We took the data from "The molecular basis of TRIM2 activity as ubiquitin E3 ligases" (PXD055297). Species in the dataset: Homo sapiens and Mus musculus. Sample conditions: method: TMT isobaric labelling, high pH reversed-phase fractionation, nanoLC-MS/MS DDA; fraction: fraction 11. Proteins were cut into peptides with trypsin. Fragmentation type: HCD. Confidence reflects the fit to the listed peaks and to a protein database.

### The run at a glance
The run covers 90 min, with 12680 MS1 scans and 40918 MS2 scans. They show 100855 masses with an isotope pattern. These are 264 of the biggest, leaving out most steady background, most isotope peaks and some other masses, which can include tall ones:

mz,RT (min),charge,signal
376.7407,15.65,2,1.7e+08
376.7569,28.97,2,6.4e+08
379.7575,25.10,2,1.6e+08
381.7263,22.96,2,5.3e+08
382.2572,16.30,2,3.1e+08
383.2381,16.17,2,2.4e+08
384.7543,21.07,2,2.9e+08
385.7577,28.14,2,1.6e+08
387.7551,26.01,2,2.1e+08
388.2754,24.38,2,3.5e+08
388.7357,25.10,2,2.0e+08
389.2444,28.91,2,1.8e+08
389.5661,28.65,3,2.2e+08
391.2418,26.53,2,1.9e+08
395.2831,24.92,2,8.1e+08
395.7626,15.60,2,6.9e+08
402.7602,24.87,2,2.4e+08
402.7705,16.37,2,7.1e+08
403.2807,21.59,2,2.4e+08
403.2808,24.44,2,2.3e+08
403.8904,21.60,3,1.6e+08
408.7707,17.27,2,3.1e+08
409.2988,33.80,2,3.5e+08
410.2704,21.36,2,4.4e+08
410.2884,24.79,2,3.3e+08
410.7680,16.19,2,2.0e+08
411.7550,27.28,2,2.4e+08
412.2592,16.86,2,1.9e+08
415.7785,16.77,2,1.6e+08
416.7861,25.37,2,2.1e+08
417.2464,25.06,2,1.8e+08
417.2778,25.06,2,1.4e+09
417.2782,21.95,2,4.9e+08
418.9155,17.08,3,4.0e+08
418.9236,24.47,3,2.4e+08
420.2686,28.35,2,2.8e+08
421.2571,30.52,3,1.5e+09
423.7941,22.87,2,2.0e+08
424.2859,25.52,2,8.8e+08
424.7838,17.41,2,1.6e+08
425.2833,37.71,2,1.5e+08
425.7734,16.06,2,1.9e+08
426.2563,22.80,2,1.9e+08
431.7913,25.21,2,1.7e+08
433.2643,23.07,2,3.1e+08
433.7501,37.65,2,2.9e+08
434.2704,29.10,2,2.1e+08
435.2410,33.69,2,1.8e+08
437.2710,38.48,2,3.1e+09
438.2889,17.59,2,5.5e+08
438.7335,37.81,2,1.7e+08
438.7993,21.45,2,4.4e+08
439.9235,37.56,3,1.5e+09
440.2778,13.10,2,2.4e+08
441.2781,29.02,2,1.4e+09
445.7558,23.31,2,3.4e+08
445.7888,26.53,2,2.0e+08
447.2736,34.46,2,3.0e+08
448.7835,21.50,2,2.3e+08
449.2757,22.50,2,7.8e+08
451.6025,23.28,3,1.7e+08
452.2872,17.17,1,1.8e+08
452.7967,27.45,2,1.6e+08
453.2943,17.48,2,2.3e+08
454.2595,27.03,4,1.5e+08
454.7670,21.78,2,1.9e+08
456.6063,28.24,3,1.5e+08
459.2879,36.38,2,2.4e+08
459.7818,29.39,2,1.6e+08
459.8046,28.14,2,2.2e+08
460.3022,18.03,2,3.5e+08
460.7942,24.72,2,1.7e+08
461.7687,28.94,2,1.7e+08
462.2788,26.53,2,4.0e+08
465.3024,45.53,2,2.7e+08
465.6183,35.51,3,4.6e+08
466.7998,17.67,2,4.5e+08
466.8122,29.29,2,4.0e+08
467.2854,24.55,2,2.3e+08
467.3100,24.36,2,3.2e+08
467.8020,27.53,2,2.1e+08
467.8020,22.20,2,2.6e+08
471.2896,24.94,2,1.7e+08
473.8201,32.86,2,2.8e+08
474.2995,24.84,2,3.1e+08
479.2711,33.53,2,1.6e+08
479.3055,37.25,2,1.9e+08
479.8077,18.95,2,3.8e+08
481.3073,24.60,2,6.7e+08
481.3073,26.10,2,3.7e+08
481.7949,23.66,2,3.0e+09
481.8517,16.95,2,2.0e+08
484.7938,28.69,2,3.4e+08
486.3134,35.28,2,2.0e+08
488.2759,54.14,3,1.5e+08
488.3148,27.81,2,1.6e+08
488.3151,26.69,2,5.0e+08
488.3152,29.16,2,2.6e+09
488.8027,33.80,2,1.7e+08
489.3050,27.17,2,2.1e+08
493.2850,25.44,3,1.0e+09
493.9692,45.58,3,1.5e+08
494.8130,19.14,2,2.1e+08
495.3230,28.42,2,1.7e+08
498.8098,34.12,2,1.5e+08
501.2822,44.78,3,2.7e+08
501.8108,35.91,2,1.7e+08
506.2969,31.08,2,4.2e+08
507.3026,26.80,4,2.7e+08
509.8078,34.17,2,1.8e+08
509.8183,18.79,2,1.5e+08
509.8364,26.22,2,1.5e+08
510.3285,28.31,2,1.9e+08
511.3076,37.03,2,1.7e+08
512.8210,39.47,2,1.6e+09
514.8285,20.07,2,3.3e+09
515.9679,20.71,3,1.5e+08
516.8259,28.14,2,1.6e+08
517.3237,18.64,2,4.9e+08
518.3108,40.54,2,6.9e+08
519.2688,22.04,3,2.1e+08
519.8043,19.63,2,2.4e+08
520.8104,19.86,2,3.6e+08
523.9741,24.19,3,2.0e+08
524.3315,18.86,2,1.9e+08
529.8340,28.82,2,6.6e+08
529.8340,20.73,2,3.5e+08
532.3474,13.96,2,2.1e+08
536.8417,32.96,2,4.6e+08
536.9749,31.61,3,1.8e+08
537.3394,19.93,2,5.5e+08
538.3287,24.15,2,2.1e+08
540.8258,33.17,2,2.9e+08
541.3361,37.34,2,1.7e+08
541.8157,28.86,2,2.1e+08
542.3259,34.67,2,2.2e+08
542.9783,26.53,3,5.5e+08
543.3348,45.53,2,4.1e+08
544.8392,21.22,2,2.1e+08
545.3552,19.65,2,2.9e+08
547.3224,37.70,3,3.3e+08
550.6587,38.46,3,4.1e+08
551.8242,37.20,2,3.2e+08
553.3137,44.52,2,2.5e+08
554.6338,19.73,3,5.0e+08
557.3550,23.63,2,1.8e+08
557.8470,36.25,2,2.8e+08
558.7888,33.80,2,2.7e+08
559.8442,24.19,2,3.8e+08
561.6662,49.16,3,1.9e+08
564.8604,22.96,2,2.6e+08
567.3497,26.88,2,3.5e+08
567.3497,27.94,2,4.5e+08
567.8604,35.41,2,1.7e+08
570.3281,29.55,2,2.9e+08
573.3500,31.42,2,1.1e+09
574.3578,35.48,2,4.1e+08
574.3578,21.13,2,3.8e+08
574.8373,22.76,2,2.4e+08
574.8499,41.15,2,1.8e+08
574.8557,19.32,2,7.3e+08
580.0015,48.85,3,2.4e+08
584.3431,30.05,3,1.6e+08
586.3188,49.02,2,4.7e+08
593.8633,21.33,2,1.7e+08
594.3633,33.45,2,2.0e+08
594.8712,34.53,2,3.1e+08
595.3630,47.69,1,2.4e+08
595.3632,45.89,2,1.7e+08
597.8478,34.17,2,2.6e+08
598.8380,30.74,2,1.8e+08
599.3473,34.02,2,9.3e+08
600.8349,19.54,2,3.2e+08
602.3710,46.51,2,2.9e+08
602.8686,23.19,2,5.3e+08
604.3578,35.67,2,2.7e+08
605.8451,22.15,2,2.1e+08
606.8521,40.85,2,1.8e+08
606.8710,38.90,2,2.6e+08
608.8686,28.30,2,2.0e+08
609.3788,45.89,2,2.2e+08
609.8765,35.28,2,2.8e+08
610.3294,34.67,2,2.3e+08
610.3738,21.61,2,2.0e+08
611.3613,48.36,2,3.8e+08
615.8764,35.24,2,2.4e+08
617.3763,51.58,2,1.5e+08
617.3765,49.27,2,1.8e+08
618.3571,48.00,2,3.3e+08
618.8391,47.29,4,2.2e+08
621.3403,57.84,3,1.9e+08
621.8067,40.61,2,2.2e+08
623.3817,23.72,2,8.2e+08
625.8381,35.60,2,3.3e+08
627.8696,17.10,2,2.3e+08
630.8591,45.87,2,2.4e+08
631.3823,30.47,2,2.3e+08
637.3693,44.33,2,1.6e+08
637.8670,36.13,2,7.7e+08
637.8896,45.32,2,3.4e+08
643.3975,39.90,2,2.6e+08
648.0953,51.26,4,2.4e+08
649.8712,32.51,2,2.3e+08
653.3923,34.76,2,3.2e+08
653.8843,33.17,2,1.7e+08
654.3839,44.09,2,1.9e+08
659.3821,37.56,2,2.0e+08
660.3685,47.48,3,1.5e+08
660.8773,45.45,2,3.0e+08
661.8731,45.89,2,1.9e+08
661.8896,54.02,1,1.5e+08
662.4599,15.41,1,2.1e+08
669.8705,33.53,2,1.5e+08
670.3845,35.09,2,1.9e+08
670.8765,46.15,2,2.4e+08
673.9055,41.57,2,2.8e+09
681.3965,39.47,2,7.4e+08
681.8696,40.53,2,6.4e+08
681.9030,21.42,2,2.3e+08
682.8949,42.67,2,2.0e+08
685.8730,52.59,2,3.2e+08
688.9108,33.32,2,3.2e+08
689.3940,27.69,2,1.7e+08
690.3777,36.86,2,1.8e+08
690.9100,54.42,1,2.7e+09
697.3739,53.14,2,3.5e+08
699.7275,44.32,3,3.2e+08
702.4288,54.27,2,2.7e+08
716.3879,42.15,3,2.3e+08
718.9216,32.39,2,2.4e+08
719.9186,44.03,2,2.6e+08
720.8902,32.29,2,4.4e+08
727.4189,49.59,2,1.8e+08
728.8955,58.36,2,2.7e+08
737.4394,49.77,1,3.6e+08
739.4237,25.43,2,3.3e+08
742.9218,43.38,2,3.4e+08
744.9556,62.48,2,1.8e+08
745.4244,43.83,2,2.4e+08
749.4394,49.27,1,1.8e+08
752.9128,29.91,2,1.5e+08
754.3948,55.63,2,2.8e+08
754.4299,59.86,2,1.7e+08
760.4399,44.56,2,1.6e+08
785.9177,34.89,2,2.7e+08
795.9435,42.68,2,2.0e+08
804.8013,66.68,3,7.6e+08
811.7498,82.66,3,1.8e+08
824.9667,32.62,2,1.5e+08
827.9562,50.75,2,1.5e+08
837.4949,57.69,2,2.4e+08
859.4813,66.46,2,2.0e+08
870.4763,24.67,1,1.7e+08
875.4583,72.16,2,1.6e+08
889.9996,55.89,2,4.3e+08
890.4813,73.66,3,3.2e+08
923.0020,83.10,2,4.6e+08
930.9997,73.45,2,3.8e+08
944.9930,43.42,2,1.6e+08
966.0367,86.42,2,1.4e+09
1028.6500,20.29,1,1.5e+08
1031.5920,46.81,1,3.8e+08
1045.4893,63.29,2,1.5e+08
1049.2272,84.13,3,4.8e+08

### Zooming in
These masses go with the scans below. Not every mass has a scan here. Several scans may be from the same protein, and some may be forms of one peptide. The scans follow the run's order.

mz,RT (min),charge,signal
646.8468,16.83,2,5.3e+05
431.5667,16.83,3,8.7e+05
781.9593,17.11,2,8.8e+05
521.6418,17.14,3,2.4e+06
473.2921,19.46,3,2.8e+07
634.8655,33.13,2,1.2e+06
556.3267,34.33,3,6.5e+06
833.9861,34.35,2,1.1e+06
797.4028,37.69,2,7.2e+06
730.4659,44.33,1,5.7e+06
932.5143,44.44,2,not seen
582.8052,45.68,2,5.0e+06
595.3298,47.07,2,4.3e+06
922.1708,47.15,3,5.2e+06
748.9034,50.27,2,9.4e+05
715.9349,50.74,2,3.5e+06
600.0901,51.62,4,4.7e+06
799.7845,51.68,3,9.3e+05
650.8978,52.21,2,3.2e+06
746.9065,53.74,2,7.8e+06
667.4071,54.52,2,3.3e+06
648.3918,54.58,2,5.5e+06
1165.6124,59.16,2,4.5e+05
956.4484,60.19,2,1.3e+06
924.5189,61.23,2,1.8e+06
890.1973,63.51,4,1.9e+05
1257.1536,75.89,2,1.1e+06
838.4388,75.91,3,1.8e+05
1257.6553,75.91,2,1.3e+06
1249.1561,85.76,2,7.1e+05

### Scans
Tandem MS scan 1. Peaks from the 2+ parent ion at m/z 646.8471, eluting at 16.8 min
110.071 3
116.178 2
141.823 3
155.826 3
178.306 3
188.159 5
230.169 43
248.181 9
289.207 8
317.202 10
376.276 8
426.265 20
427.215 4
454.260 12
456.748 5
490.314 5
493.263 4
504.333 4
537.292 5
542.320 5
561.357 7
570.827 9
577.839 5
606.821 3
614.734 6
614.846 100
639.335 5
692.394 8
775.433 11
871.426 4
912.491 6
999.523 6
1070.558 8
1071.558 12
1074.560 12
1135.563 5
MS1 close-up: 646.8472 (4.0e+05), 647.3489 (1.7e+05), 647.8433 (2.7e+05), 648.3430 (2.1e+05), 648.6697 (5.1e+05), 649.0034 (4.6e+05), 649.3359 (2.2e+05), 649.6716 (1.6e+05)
Assignment: (+229.16)-SHM(+15.99)MANK(+229.16) 95%
From: Protein polybromo-1 (Pbrm1, Q8BSQ9)
Assigned peaks:
110.071	H immonium
230.169	tag ion
289.207	a1
317.202	b1
376.276	y1
426.265	a2
454.260	b2
490.314	y2
561.357	y3
614.846	precursor-64^2
692.394	y4
775.433	y5-64
912.491	y6-64

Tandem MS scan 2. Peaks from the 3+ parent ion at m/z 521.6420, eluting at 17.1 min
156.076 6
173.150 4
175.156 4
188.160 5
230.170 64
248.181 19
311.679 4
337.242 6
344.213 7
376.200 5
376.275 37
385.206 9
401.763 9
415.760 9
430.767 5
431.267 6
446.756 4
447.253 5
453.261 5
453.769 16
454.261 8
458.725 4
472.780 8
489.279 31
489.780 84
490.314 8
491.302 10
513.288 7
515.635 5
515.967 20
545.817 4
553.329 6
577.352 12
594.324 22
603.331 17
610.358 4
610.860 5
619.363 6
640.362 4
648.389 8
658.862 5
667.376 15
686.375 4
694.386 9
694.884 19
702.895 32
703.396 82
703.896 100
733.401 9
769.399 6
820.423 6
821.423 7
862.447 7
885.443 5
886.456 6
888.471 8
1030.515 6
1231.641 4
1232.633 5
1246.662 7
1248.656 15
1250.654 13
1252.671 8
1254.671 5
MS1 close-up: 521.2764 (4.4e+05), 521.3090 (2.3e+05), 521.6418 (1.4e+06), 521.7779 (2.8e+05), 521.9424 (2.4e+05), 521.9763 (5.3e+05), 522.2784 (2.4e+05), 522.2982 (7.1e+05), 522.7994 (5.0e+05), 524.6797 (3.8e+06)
Assignment: (+229.16)-NK(+229.16)ENQDK(+229.16) 99%
From: Ataxin-10 (Atxn10, P28658)
Assigned peaks:
230.170	tag ion
344.213	b1
376.275	y1
415.760	b3^2
472.780	b4^2
491.302	y2
515.635	precursor-18^3
515.967	precursor-17^3
594.324	b6^2
610.358	y6^2
610.860	y6^2 M+1
619.363	y3
733.401	y4
862.447	y5

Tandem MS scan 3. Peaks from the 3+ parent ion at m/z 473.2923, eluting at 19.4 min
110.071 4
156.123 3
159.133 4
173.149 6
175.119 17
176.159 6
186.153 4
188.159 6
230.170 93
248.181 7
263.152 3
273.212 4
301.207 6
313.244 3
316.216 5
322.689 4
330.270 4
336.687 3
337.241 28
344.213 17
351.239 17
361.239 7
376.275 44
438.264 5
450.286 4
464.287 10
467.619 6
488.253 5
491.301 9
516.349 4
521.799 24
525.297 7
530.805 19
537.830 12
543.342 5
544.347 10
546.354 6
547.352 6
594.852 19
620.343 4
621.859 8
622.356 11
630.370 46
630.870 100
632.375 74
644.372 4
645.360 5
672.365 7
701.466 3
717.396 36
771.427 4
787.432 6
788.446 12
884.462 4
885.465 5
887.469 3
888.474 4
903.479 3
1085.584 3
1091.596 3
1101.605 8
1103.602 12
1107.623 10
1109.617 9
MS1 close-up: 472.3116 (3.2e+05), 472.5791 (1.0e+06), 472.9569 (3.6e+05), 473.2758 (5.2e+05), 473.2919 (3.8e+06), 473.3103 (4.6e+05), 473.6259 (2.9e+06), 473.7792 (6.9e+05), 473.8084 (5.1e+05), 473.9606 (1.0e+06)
Assignment: not identified

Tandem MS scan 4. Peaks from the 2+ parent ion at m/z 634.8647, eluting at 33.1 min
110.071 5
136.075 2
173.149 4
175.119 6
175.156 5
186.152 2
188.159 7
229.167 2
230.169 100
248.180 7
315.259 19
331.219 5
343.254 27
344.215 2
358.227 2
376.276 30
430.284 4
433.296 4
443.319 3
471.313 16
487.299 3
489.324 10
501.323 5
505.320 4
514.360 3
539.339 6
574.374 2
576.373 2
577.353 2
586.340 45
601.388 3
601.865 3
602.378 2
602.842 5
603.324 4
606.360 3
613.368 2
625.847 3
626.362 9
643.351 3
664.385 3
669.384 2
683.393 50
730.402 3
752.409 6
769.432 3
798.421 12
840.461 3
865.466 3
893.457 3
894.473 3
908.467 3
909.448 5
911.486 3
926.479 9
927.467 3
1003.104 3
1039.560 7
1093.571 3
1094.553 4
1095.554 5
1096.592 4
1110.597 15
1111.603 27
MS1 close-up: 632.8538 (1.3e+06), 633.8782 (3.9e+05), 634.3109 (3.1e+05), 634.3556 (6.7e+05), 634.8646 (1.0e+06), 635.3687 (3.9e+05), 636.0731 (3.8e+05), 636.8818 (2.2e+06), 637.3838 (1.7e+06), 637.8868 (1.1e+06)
Assignment: (+229.16)-IQN(+0.98)GSYK(+229.16) 99%
From: Protein polybromo-1 (Pbrm1, Q8BSQ9)
Assigned peaks:
136.075	Y immonium
230.169	tag ion
315.259	a1
343.254	b1
376.276	y1
443.319	a2
471.313	b2
539.339	y2
586.340	b3
683.393	y4
798.421	y5
865.466	a6
893.457	b6
908.467	y6-18
909.448	y6-17
926.479	y6

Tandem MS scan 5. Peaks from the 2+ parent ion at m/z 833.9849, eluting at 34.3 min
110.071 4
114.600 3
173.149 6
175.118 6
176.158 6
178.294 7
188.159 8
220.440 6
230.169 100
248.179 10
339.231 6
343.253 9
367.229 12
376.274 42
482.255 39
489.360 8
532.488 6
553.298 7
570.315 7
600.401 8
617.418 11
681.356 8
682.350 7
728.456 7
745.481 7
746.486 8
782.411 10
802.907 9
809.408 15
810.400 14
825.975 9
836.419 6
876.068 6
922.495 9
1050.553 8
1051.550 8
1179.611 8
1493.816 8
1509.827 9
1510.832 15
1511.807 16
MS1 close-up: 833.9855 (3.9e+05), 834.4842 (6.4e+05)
Assignment: (+229.16)-HDAQQLQQLK(+229.16) 99%
From: Retinitis pigmentosa 9 protein homolog (rp9, P97762)
Assigned peaks:
110.071	H immonium
230.169	tag ion
339.231	a1
367.229	b1
376.274	y1
482.255	b2
489.360	y2
553.298	b3
600.401	y3-17
617.418	y3
681.356	b4
728.456	y4-17
745.481	y4
809.408	b5
922.495	b6
1050.553	b7
1051.550	b7 M+1

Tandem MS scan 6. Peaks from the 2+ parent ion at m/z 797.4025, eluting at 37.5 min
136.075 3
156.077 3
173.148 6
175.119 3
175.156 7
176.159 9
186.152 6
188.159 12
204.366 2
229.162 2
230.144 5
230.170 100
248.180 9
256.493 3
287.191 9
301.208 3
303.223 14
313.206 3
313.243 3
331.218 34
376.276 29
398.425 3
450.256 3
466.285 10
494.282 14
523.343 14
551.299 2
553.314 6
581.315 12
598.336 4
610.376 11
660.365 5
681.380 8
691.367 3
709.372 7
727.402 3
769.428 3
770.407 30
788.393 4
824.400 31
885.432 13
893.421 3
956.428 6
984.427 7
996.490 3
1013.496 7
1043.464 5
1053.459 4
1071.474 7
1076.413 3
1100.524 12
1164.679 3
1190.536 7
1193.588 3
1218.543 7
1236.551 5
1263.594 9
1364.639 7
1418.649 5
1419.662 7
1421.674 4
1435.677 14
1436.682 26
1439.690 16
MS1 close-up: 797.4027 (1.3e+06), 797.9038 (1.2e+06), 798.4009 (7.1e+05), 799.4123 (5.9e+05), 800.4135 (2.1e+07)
Assignment: (+229.16)-TYSQDC(+57.02)SFK(+229.16) 99%
From: Protein polybromo-1 (Pbrm1, Q8BSQ9)
Assigned peaks:
136.075	Y immonium
230.170	tag ion
303.223	a1
331.218	b1
376.276	y1
466.285	a2
494.282	b2
523.343	y2
553.314	a3
581.315	b3
610.376	y3
681.380	a4
691.367	b4-18
709.372	b4
770.407	y4
788.393	precursor-18^2
824.400	b5
885.432	y5
956.428	a6
984.427	b6
1013.496	y6
1043.464	a7
1053.459	b7-18
1071.474	b7
1100.524	y7
1190.536	a8
1218.543	b8
1263.594	y8

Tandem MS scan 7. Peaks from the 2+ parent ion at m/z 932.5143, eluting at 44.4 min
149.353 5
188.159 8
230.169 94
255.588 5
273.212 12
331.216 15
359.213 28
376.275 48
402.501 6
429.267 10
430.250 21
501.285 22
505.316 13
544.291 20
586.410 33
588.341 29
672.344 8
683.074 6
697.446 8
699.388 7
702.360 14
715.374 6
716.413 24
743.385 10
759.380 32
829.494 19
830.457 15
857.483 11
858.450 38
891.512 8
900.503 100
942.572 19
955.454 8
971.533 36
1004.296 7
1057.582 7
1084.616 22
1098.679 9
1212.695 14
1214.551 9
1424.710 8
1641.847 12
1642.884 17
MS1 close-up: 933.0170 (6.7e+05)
Assignment: (+229.16)-EAASNGVLIQM(+15.99)EK(+229.16) 99%
From: Cerebellin-1 (Cbln1, Q9R171)
Assigned peaks:
230.169	tag ion
331.216	a1
359.213	b1
376.275	y1
430.250	b2
501.285	b3
505.316	y2
702.360	b5
716.413	y4-64
759.380	b6
829.494	y5-64
830.457	a7
858.450	b7
971.533	b8
1084.616	b9

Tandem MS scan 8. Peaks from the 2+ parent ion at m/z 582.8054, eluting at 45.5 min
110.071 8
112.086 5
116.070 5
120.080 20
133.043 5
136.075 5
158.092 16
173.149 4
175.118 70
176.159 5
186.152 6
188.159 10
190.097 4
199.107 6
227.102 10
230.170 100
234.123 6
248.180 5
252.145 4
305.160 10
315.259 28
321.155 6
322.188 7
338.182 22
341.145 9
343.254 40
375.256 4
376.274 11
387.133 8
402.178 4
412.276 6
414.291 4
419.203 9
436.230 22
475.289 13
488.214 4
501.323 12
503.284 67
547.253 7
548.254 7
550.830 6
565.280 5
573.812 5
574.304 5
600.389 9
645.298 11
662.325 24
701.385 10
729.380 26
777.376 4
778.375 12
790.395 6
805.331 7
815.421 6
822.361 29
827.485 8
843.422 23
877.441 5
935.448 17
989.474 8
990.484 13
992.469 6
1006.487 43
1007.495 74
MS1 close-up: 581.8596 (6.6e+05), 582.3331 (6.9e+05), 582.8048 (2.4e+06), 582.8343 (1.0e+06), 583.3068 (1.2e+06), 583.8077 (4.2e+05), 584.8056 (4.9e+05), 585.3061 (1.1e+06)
Assignment: (+229.16)-LC(+57.02)PENFR 99%
From: Protein polybromo-1 (Pbrm1, Q8BSQ9)
Assigned peaks:
112.086	R-17 immonium
120.080	F immonium
133.043	C(cam) immonium
158.092	y1-17
175.118	y1
199.107	internal-PE-28
227.102	internal-PE
230.170	tag ion
305.160	y2-17
315.259	a1
322.188	y2
341.145	internal-PEN
343.254	b1
387.133	internal-C(+57.02)PE
419.203	y3-17
436.230	y3
475.289	a2
488.214	internal-PENF
503.284	b2
645.298	y5-17
662.325	y5
701.385	a4
729.380	b4
805.331	y6-17
822.361	y6
843.422	b5
990.484	b6

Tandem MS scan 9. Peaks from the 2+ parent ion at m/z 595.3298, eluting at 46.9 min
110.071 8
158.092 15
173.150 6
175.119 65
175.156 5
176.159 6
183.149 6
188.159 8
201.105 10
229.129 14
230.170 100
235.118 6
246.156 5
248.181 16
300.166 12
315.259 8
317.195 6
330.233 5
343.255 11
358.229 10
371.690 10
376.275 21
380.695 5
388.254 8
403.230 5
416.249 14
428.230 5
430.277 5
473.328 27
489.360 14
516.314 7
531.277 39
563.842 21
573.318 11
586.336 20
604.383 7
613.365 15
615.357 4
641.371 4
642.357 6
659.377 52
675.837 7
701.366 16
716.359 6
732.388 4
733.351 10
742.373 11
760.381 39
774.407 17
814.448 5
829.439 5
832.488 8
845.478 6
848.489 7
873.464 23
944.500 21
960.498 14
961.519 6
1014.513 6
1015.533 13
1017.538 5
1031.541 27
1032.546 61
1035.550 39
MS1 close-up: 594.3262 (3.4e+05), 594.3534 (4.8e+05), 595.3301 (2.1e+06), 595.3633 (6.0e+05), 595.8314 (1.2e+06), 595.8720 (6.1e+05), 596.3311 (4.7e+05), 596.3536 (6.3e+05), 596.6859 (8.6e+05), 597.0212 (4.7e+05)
Assignment: (+229.16)-WDQTLAAR 98%
From: Protein polybromo-1 (Pbrm1, Q8BSQ9)
Assigned peaks:
158.092	y1-17
175.119	y1
229.129	y2-17
230.170	tag ion
246.156	y2
300.166	y3-17
317.195	y3
388.254	a1
416.249	b1
430.277	y4
531.277	b2
641.371	y6-18
642.357	y6-17
659.377	y6
732.388	a4
742.373	b4-18
760.381	b4
774.407	y7
873.464	b5
944.500	b6
1015.533	b7

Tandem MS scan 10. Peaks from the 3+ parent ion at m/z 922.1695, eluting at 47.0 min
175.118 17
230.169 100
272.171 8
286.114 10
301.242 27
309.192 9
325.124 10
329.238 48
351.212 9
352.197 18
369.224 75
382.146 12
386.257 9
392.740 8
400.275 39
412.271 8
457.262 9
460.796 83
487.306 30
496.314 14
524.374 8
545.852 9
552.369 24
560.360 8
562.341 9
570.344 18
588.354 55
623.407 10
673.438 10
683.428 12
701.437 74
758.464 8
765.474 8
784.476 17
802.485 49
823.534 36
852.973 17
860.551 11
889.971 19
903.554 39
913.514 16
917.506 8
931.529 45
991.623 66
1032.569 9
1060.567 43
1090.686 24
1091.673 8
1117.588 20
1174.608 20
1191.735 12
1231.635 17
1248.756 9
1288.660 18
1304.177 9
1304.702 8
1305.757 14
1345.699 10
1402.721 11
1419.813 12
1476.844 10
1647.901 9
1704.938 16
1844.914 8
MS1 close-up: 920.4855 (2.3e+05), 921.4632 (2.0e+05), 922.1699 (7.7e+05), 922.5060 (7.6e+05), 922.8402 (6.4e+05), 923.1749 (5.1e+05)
Assignment: (+229.16)-VASTLTEEGGGGGGGGGTVAPPK(+229.16)PPR 99%
From: Zinc finger protein 384 (Zfp384, Q3U1E7)
Assigned peaks:
175.118	y1
230.169	tag ion
272.171	y2
301.242	a1
329.238	b1
351.212	y3-18
352.197	y3-17
369.224	y3
400.275	b2
412.271	y5^2
460.796	y6^2
487.306	b3
496.314	y7^2
545.852	y8^2
552.369	internal-PPK(+229.16)
560.360	a4
570.344	b4-18
588.354	b4
623.407	internal-APPK(+229.16)
673.438	a5
683.428	b5-18
701.437	b5
784.476	b6-18
802.485	b6
823.534	y5
852.973	y18^2
903.554	y6-17
913.514	b7-18
931.529	b7
991.623	y7
1032.569	a8
1060.567	b8
1090.686	y8
1117.588	b9
1174.608	b10
1191.735	y9
1231.635	b11
1248.756	y10
1288.660	b12
1419.813	y13
1476.844	y14
1647.901	y17
1704.938	y18
1844.914	b20

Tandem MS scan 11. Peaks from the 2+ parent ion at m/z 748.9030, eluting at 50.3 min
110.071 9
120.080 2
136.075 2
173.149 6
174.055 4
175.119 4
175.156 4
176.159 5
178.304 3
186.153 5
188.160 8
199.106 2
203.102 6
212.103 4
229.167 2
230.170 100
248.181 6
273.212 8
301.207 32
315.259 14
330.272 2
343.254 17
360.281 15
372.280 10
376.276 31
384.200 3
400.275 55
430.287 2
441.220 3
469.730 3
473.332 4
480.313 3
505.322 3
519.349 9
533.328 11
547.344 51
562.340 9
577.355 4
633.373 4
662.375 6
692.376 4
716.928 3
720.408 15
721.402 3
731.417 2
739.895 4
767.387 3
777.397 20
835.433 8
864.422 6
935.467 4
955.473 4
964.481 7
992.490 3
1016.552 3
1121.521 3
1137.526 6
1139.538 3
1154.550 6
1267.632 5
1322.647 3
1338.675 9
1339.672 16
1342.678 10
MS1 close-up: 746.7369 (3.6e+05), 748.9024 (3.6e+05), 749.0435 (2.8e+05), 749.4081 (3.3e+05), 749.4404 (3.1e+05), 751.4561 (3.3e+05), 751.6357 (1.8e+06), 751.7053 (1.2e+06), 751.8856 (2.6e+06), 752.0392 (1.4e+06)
Assignment: (+229.16)-LW(+3.99)EDSAGEK(+229.16) 90%
From: Protein polybromo-1 (Pbrm1, Q8BSQ9)
Assigned peaks:
230.170	tag ion
315.259	a1
343.254	b1
376.276	y1
505.322	y2
533.328	b2
562.340	y3
633.373	y4
662.375	b3
720.408	y5
739.895	precursor-18^2
777.397	b4
835.433	y6
864.422	b5
935.467	b6
964.481	y7
992.490	b7
1121.521	b8
1137.526	y8-17
1154.550	y8

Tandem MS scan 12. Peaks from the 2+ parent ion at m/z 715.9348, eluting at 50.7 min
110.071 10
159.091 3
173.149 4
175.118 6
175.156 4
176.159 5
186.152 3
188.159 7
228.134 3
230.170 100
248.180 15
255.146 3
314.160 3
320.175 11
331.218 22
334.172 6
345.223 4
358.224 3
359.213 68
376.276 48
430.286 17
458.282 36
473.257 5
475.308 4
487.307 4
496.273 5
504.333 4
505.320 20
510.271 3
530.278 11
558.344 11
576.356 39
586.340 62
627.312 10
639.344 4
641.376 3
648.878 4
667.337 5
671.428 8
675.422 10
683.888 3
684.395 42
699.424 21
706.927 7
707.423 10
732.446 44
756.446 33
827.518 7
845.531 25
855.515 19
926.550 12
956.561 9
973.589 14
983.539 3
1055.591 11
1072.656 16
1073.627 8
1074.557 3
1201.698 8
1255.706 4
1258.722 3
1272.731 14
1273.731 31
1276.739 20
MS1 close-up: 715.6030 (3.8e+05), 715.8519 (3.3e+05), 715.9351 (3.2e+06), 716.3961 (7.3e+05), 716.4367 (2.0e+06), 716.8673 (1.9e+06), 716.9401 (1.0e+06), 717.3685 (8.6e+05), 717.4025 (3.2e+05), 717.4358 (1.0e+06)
Assignment: (+229.16)-EVQLGVAEK(+229.16) 99%
From: RNA-binding motif protein, X-linked 2 (Rbmx2, Q8R0F5)
Assigned peaks:
228.134	internal-VQ
230.170	tag ion
331.218	a1
359.213	b1
376.276	y1
430.286	a2
458.282	b2
487.307	y2-18
505.320	y2
558.344	a3
576.356	y3
586.340	b3
671.428	a4
675.422	y4
699.424	b4
706.927	precursor-18^2
707.423	precursor-17^2
732.446	y5
756.446	b5
827.518	y6-18
845.531	y6
855.515	b6
926.550	b7
956.561	y7-17
973.589	y7
1055.591	b8
1072.656	y8

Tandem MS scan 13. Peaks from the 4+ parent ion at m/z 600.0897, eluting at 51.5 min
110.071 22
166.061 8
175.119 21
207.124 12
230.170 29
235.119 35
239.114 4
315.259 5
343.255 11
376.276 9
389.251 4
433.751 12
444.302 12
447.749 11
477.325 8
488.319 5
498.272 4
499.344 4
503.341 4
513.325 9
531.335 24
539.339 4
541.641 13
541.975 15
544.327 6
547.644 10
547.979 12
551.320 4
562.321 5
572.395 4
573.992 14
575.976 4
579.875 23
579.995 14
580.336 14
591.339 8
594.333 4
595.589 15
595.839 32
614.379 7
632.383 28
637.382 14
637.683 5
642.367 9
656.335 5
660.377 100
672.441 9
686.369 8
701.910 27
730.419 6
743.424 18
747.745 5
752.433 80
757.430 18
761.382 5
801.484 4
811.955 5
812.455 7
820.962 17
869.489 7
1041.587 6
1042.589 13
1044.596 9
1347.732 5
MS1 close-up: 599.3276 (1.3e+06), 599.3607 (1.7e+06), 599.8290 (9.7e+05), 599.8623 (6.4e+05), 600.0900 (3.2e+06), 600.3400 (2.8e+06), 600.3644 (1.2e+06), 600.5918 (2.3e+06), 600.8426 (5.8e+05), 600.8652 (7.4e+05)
Assignment: (+229.16)-LTSEPHTEDK(+229.16)EALVTIR 99%
From: Ataxin-10 (Atxn10, P28658)
Assigned peaks:
110.071	H immonium
175.119	y1
207.124	internal-PH-28
230.170	tag ion
235.119	internal-PH
239.114	internal-HT
315.259	a1
343.255	b1
389.251	y3
444.302	b2
447.749	b6^2
488.319	y4
498.272	b7^2
503.341	a3
513.325	b3-18
531.335	b3
547.644	y12^3
547.979	y12^3 M+1
575.976	b11^3
579.875	y8^2
579.995	y13^3
595.589	precursor-18^4
595.839	precursor-17^4
632.383	a4
637.382	y9^2
642.367	b4-18
660.377	b4
672.441	y6
701.910	y10^2
743.424	y11-18^2
752.433	y11^2
757.430	b5
801.484	y7
811.955	y12-18^2
812.455	y12-17^2
820.962	y12^2
869.489	y13^2

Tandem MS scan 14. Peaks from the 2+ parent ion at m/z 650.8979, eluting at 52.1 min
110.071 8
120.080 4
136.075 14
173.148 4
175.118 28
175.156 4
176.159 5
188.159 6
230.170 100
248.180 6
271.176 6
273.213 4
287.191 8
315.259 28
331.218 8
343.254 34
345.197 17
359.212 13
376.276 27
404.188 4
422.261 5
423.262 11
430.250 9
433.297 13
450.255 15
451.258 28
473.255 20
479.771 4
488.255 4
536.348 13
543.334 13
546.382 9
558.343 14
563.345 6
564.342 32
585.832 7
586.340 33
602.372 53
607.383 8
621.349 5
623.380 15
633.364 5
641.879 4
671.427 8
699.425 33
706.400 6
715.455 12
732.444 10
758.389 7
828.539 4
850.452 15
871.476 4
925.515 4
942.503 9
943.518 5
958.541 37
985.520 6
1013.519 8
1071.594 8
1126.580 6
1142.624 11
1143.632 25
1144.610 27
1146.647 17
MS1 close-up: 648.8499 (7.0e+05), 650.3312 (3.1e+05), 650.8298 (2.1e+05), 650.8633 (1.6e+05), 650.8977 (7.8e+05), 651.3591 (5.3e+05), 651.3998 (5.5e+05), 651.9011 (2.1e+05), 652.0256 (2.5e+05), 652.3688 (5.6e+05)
Assignment: (+229.16)-DQLLPEK(+229.16) 90%
From: Zinc finger protein 384 (Zfp384, Q3U1E7)
Assigned peaks:
230.170	tag ion
345.197	b1
376.276	y1
473.255	b2
558.343	a3
586.340	b3
602.372	y3
671.427	a4
699.425	b4
715.455	y4
828.539	y5
925.515	b6
Likely interfering peptide: (+229.16)-EAIYSGYIR/2 at m/z 650.86, with y1 175.118, b2 430.250, b3 543.334, b4 706.400, b6 850.452, y8 942.503, b7 1013.519

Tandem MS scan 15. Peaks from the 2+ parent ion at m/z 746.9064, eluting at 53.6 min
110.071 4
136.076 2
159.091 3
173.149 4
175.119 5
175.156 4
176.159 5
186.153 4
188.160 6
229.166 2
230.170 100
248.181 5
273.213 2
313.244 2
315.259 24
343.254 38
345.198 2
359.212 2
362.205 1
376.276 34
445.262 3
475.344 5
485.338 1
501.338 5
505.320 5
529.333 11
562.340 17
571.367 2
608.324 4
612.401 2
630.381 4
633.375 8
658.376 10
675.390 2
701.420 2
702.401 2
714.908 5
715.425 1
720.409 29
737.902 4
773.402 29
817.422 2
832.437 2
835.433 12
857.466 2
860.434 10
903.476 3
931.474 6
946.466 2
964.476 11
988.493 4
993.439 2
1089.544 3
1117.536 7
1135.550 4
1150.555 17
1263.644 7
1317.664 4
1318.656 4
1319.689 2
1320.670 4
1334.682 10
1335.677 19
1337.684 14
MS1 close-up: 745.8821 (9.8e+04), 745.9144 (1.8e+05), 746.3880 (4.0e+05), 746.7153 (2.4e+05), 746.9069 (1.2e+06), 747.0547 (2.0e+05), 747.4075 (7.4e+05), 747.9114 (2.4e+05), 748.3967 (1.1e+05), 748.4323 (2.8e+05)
Compared with scan 11, this peptide measures about 3.99 Da lighter. Shared peaks include that scan's b1, y1, y2, y3, y4, y5, y6 and y7. Shifted by that mass: that scan's b2 to 529.333, b3 to 658.376, b4 to 773.402, b5 to 860.434, b6 to 931.474.
Assignment: (+229.16)-LWEDSAGEK(+229.16) 99%
From: Protein polybromo-1 (Pbrm1, Q8BSQ9)
Assigned peaks:
159.091	W immonium
230.170	tag ion
315.259	a1
343.254	b1
376.276	y1
501.338	a2
505.320	y2
529.333	b2
562.340	y3
630.381	a3
633.375	y4
658.376	b3
702.401	y5-18
720.409	y5
737.902	precursor-18^2
773.402	b4
817.422	y6-18
832.437	a5
835.433	y6
860.434	b5
903.476	a6
931.474	b6
946.466	y7-18
964.476	y7
988.493	b7
1089.544	a8
1117.536	b8
1150.555	y8

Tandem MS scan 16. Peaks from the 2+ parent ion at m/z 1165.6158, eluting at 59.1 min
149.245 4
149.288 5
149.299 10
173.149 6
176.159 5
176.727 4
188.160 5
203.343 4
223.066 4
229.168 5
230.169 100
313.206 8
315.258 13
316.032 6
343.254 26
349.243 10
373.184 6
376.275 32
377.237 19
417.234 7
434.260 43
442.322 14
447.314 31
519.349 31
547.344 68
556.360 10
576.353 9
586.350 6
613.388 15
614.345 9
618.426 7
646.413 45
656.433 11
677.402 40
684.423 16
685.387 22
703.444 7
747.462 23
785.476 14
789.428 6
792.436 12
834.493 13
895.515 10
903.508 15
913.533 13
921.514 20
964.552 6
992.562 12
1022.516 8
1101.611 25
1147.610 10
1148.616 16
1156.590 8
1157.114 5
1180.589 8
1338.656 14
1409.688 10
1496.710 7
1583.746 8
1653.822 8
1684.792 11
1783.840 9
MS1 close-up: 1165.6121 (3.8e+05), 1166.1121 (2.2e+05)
Assignment: (+229.16)-FGIVTSSAGTGTTEDTEAK(+229.16) 99%
From: SAP domain-containing ribonucleoprotein (Sarnp, Q9D1J3)
Assigned peaks:
230.169	tag ion
349.243	a1
376.275	y1
377.237	b1
434.260	b2
447.314	y2
519.349	a3
547.344	b3
576.353	y3
646.413	b4
677.402	y4
747.462	b5
792.436	y5
834.493	b6
903.508	b7-18
921.514	b7
992.562	b8
1022.516	y7
1156.590	precursor-18^2
1157.114	precursor-17^2
1180.589	y9
1338.656	y11
1409.688	y12
1496.710	y13
1583.746	y14
1653.822	b15
1684.792	y15

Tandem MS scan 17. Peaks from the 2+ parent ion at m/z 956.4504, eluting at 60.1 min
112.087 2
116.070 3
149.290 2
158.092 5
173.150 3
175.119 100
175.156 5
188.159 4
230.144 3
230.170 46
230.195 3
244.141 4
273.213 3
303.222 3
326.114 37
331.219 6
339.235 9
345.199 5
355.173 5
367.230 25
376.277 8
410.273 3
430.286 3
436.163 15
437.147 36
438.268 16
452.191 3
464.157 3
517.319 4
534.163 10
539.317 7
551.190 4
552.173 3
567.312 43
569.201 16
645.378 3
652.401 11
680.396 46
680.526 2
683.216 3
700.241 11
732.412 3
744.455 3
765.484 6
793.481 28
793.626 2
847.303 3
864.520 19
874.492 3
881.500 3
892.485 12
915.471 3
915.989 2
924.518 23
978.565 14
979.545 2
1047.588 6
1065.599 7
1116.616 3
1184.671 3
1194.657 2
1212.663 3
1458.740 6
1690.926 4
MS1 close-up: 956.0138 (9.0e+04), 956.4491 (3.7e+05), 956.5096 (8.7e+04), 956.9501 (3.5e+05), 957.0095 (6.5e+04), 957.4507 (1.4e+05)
Assignment: (+229.16)-HAELIANSFMDQC(+47.98)R 90%
From: Ataxin-10 (Atxn10, P28658)
Assigned peaks:
112.087	R-17 immonium
158.092	y1-17
175.119	y1
230.170	tag ion
326.114	y2
339.235	a1
367.230	b1
410.273	a2
436.163	y3-18
437.147	y3-17
438.268	b2
539.317	a3
551.190	y4-18
552.173	y4-17
567.312	b3
569.201	y4
652.401	a4
680.396	b4
683.216	y5-17
700.241	y5
765.484	a5
793.481	b5
847.303	y6
864.520	b6
978.565	b7
1047.588	b8-18
1065.599	b8
1184.671	a9
1194.657	b9-18
1212.663	b9
1458.740	b11

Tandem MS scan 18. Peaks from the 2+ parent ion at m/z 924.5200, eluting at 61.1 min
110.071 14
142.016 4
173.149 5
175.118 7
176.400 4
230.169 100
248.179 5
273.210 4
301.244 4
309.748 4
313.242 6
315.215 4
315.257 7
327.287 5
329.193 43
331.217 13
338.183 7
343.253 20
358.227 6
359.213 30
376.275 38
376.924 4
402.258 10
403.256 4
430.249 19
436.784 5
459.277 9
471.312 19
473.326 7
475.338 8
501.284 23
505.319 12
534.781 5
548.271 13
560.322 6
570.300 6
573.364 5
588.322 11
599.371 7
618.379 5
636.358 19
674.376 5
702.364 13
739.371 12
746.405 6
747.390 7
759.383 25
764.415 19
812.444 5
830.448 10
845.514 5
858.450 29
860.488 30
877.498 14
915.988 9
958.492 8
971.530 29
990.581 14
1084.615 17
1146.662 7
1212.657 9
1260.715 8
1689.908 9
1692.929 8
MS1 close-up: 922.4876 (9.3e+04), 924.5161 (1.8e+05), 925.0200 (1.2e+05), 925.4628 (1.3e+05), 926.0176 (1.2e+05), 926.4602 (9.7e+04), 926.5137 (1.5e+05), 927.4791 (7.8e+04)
Compared with scan 7, this peptide measures about 15.99 Da lighter. Shared peaks include that scan's b3, b5, b6, b7, b8, b9, y1 and y2.
Assignment: (+229.16)-EAASNGVLIQMEK(+229.16) 99%
From: Cerebellin-1 (Cbln1, Q9R171)
Assigned peaks:
230.169	tag ion
331.217	a1
359.213	b1
376.275	y1
402.258	a2
430.249	b2
501.284	b3
505.319	y2
560.322	a4
570.300	b4-18
588.322	b4
636.358	y3
674.376	y10^2
702.364	b5
746.405	y4-18
747.390	y4-17
759.383	b6
764.415	y4
858.450	b7
877.498	y5
971.530	b8
990.581	y6
1084.615	b9
1146.662	y8
1260.715	y9

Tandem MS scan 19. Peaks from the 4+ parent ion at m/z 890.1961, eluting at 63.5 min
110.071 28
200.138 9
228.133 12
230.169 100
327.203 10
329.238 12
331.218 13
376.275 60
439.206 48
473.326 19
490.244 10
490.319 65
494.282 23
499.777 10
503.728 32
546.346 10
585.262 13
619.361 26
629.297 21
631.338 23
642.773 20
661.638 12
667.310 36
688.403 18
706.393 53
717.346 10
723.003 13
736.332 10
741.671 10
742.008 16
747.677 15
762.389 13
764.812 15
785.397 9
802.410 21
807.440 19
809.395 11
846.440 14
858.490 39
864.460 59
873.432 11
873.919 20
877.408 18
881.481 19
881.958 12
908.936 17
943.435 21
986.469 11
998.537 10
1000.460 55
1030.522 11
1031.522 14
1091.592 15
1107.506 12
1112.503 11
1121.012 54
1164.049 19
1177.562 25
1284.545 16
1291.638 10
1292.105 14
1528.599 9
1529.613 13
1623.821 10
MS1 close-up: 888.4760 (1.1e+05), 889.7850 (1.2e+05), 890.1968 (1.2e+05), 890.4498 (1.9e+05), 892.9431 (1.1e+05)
Assignment: (+229.16)-TYHMDEYDEDK(+229.16)NPSGIINLGTSENK(+229.16) 99%
From: 1-aminocyclopropane-1-carboxylate synthase-like protein 1 (Accs, A2AIG8)
Assigned peaks:
110.071	H immonium
200.138	internal-IN-28
228.133	internal-IN
230.169	tag ion
331.218	b1
376.275	y1
439.206	b5^2
490.319	y2
494.282	b2
503.728	b6^2
585.262	b7^2
619.361	y3
629.297	b11^3
631.338	b3
642.773	b8^2
667.310	b12^3
706.393	y4
747.677	b15^3
762.389	b4
764.812	b10^2
807.440	y5
864.460	y6
877.408	b5
943.435	b11^2
1000.460	b12^2
1091.592	y8
1112.503	b15-17^2
1121.012	b15^2
1177.562	b16^2
1284.545	b8
1528.599	b10
1529.613	b10 M+1

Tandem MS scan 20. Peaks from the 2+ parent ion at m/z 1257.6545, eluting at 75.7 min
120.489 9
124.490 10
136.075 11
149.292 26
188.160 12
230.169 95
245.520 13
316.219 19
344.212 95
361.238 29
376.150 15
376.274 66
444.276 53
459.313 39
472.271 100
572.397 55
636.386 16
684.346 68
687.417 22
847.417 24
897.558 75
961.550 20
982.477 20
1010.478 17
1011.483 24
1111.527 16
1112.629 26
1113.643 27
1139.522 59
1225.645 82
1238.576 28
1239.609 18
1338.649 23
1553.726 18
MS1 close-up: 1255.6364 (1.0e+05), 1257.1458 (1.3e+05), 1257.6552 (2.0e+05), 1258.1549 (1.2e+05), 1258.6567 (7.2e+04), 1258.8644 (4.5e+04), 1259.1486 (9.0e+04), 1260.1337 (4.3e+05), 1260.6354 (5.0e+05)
Assignment: (+229.16)-NQPDYYEVVSQPIDLM(+15.99)K(+229.16) as its M+1 isotope 98%
From: Protein polybromo-1 (Pbrm1, Q8BSQ9)
Assigned peaks:
136.075	Y immonium
230.169	tag ion
316.219	a1
344.212	b1
376.150	internal-PDY
376.274	y1
444.276	a2
459.313	y2-64
472.271	b2
572.397	y3-64
636.386	y3
684.346	b4
687.417	y4-64
847.417	b5
897.558	y6-64
961.550	y6
982.477	a6
1010.478	b6
1011.483	b6 M+1
1111.527	a7
1139.522	b7
1238.576	b8

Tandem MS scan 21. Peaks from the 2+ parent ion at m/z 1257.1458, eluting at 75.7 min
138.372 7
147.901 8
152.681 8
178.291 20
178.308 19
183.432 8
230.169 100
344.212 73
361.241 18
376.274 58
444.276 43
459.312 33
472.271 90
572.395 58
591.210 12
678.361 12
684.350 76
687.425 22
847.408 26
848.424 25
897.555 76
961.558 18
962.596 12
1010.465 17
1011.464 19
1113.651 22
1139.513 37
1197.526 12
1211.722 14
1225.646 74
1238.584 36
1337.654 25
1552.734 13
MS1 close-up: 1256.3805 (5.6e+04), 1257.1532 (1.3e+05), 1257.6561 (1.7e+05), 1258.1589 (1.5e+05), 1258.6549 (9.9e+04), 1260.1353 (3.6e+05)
Assignment: (+229.16)-NQPDYYEVVSQPIDLM(+15.99)K(+229.16) 90%
From: Protein polybromo-1 (Pbrm1, Q8BSQ9)
Assigned peaks:
230.169	tag ion
344.212	b1
376.274	y1
444.276	a2
459.312	y2-64
472.271	b2
572.395	y3-64
684.350	b4
687.425	y4-64
847.408	b5
897.555	y6-64
961.558	y6
1010.465	b6
1011.464	b6 M+1
1139.513	b7
1211.722	y9-64
1238.584	b8
1337.654	b9
1552.734	b11

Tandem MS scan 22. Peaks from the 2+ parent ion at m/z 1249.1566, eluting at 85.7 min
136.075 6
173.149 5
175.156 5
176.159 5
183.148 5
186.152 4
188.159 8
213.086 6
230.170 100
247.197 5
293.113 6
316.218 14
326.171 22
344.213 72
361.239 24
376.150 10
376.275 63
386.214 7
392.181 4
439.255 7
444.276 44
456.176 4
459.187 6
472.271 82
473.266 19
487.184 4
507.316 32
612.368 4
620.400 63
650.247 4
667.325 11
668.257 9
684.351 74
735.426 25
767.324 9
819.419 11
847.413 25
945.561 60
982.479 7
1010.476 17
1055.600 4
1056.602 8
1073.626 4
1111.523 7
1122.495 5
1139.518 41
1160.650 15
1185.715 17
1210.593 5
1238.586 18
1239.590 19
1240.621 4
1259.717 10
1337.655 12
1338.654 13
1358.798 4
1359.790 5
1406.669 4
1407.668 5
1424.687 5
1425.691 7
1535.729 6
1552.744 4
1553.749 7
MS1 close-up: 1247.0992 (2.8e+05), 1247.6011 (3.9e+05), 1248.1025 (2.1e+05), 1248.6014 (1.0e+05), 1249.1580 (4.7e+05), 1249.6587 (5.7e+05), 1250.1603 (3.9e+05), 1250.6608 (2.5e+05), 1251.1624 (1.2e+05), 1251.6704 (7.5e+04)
Relative to scan 21, this peptide measures about 15.98 Da lighter. The peaks in common include that scan's b4, b5, b6, b7, b8, b9, b11 and y1. Moved by the same mass: that scan's y6 to 945.561.
Assignment: (+229.16)-NQPDYYEVVSQPIDLMK(+229.16) 99%
From: Protein polybromo-1 (Pbrm1, Q8BSQ9)
Assigned peaks:
136.075	Y immonium
213.086	internal-PD
230.170	tag ion
293.113	internal-YE
316.218	a1
326.171	internal-PID
344.213	b1
376.150	internal-PDY
376.275	y1
392.181	internal-YEV
439.255	internal-PIDL
444.276	a2
456.176	internal-YYE
472.271	b2
507.316	y2
620.400	y3
667.325	b4-17
668.257	internal-PDYYE
684.351	b4
735.426	y4
767.324	internal-PDYYEV
819.419	a5
847.413	b5
945.561	y6
982.479	a6
1010.476	b6
1056.602	y7-17
1073.626	y7
1111.523	a7
1122.495	b7-17
1139.518	b7
1160.650	y8
1210.593	a8
1238.586	b8
1239.590	b8 M+1
1259.717	y9
1337.655	b9
1338.654	b9 M+1
1358.798	y10
1359.790	y10 M+1
1406.669	b10-18
1407.668	b10-17
1424.687	b10
1425.691	b10 M+1
1535.729	b11-17
1552.744	b11

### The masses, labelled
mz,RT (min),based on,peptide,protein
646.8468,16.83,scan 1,(+229.16)-SHM(+15.99)MANK(+229.16),Pbrm1
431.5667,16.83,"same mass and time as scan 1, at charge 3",(+229.16)-SHM(+15.99)MANK(+229.16),Pbrm1
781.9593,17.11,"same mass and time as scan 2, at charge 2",(+229.16)-NK(+229.16)ENQDK(+229.16),Atxn10
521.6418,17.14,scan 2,(+229.16)-NK(+229.16)ENQDK(+229.16),Atxn10
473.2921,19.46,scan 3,no label,-
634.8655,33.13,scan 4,(+229.16)-IQN(+0.98)GSYK(+229.16),Pbrm1
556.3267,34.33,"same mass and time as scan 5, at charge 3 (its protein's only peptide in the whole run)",(+229.16)-HDAQQLQQLK(+229.16),rp9 (rests on one peptide)
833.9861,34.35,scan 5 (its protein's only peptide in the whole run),(+229.16)-HDAQQLQQLK(+229.16),rp9 (rests on one peptide)
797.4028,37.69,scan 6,(+229.16)-TYSQDC(+57.02)SFK(+229.16),Pbrm1
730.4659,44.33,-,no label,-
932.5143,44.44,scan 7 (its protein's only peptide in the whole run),(+229.16)-EAASNGVLIQM(+15.99)EK(+229.16),Cbln1 (rests on one peptide)
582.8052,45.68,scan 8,(+229.16)-LC(+57.02)PENFR,Pbrm1
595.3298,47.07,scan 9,(+229.16)-WDQTLAAR,Pbrm1
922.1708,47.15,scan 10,(+229.16)-VASTLTEEGGGGGGGGGTVAPPK(+229.16)PPR,Zfp384
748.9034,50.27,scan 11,(+229.16)-LW(+3.99)EDSAGEK(+229.16),Pbrm1
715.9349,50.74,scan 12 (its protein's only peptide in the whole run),(+229.16)-EVQLGVAEK(+229.16),Rbmx2 (rests on one peptide)
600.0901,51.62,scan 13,(+229.16)-LTSEPHTEDK(+229.16)EALVTIR,Atxn10
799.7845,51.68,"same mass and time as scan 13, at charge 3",(+229.16)-LTSEPHTEDK(+229.16)EALVTIR,Atxn10
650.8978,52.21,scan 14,(+229.16)-DQLLPEK(+229.16),Zfp384
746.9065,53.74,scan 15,(+229.16)-LWEDSAGEK(+229.16),Pbrm1
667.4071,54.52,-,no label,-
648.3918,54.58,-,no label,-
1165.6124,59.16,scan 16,(+229.16)-FGIVTSSAGTGTTEDTEAK(+229.16),Sarnp
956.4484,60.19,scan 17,(+229.16)-HAELIANSFMDQC(+47.98)R,Atxn10
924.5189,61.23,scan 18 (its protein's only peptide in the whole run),(+229.16)-EAASNGVLIQMEK(+229.16),Cbln1 (rests on one peptide)
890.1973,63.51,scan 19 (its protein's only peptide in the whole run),(+229.16)-TYHMDEYDEDK(+229.16)NPSGIINLGTSENK(+229.16),Accs (rests on one peptide)
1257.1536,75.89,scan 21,(+229.16)-NQPDYYEVVSQPIDLM(+15.99)K(+229.16),Pbrm1
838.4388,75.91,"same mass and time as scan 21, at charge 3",(+229.16)-NQPDYYEVVSQPIDLM(+15.99)K(+229.16),Pbrm1
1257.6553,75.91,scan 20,(+229.16)-NQPDYYEVVSQPIDLM(+15.99)K(+229.16) as its M+1 isotope,Pbrm1
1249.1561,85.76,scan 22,(+229.16)-NQPDYYEVVSQPIDLMK(+229.16),Pbrm1

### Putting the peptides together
- Scans 1, 4, 6, 8, 9, 11, 15, 20, 21 and 22: 7 peptides of Protein polybromo-1 (Pbrm1, Q8BSQ9). These scans cover residues 80-96, 237-243, 711-717, 946-954, 983-991, 1046-1052 and 1572-1579 of its 1634 residues.
- Scans 2, 13 and 17: 3 peptides of Ataxin-10 (Atxn10, P28658). These scans cover residues 271-284, 289-305 and 385-391 of its 475 residues.
- Scans 10 and 14: 2 peptides of Zinc finger protein 384 (Zfp384, Q3U1E7). These scans cover residues 143-149 and 277-302 of its 667 residues.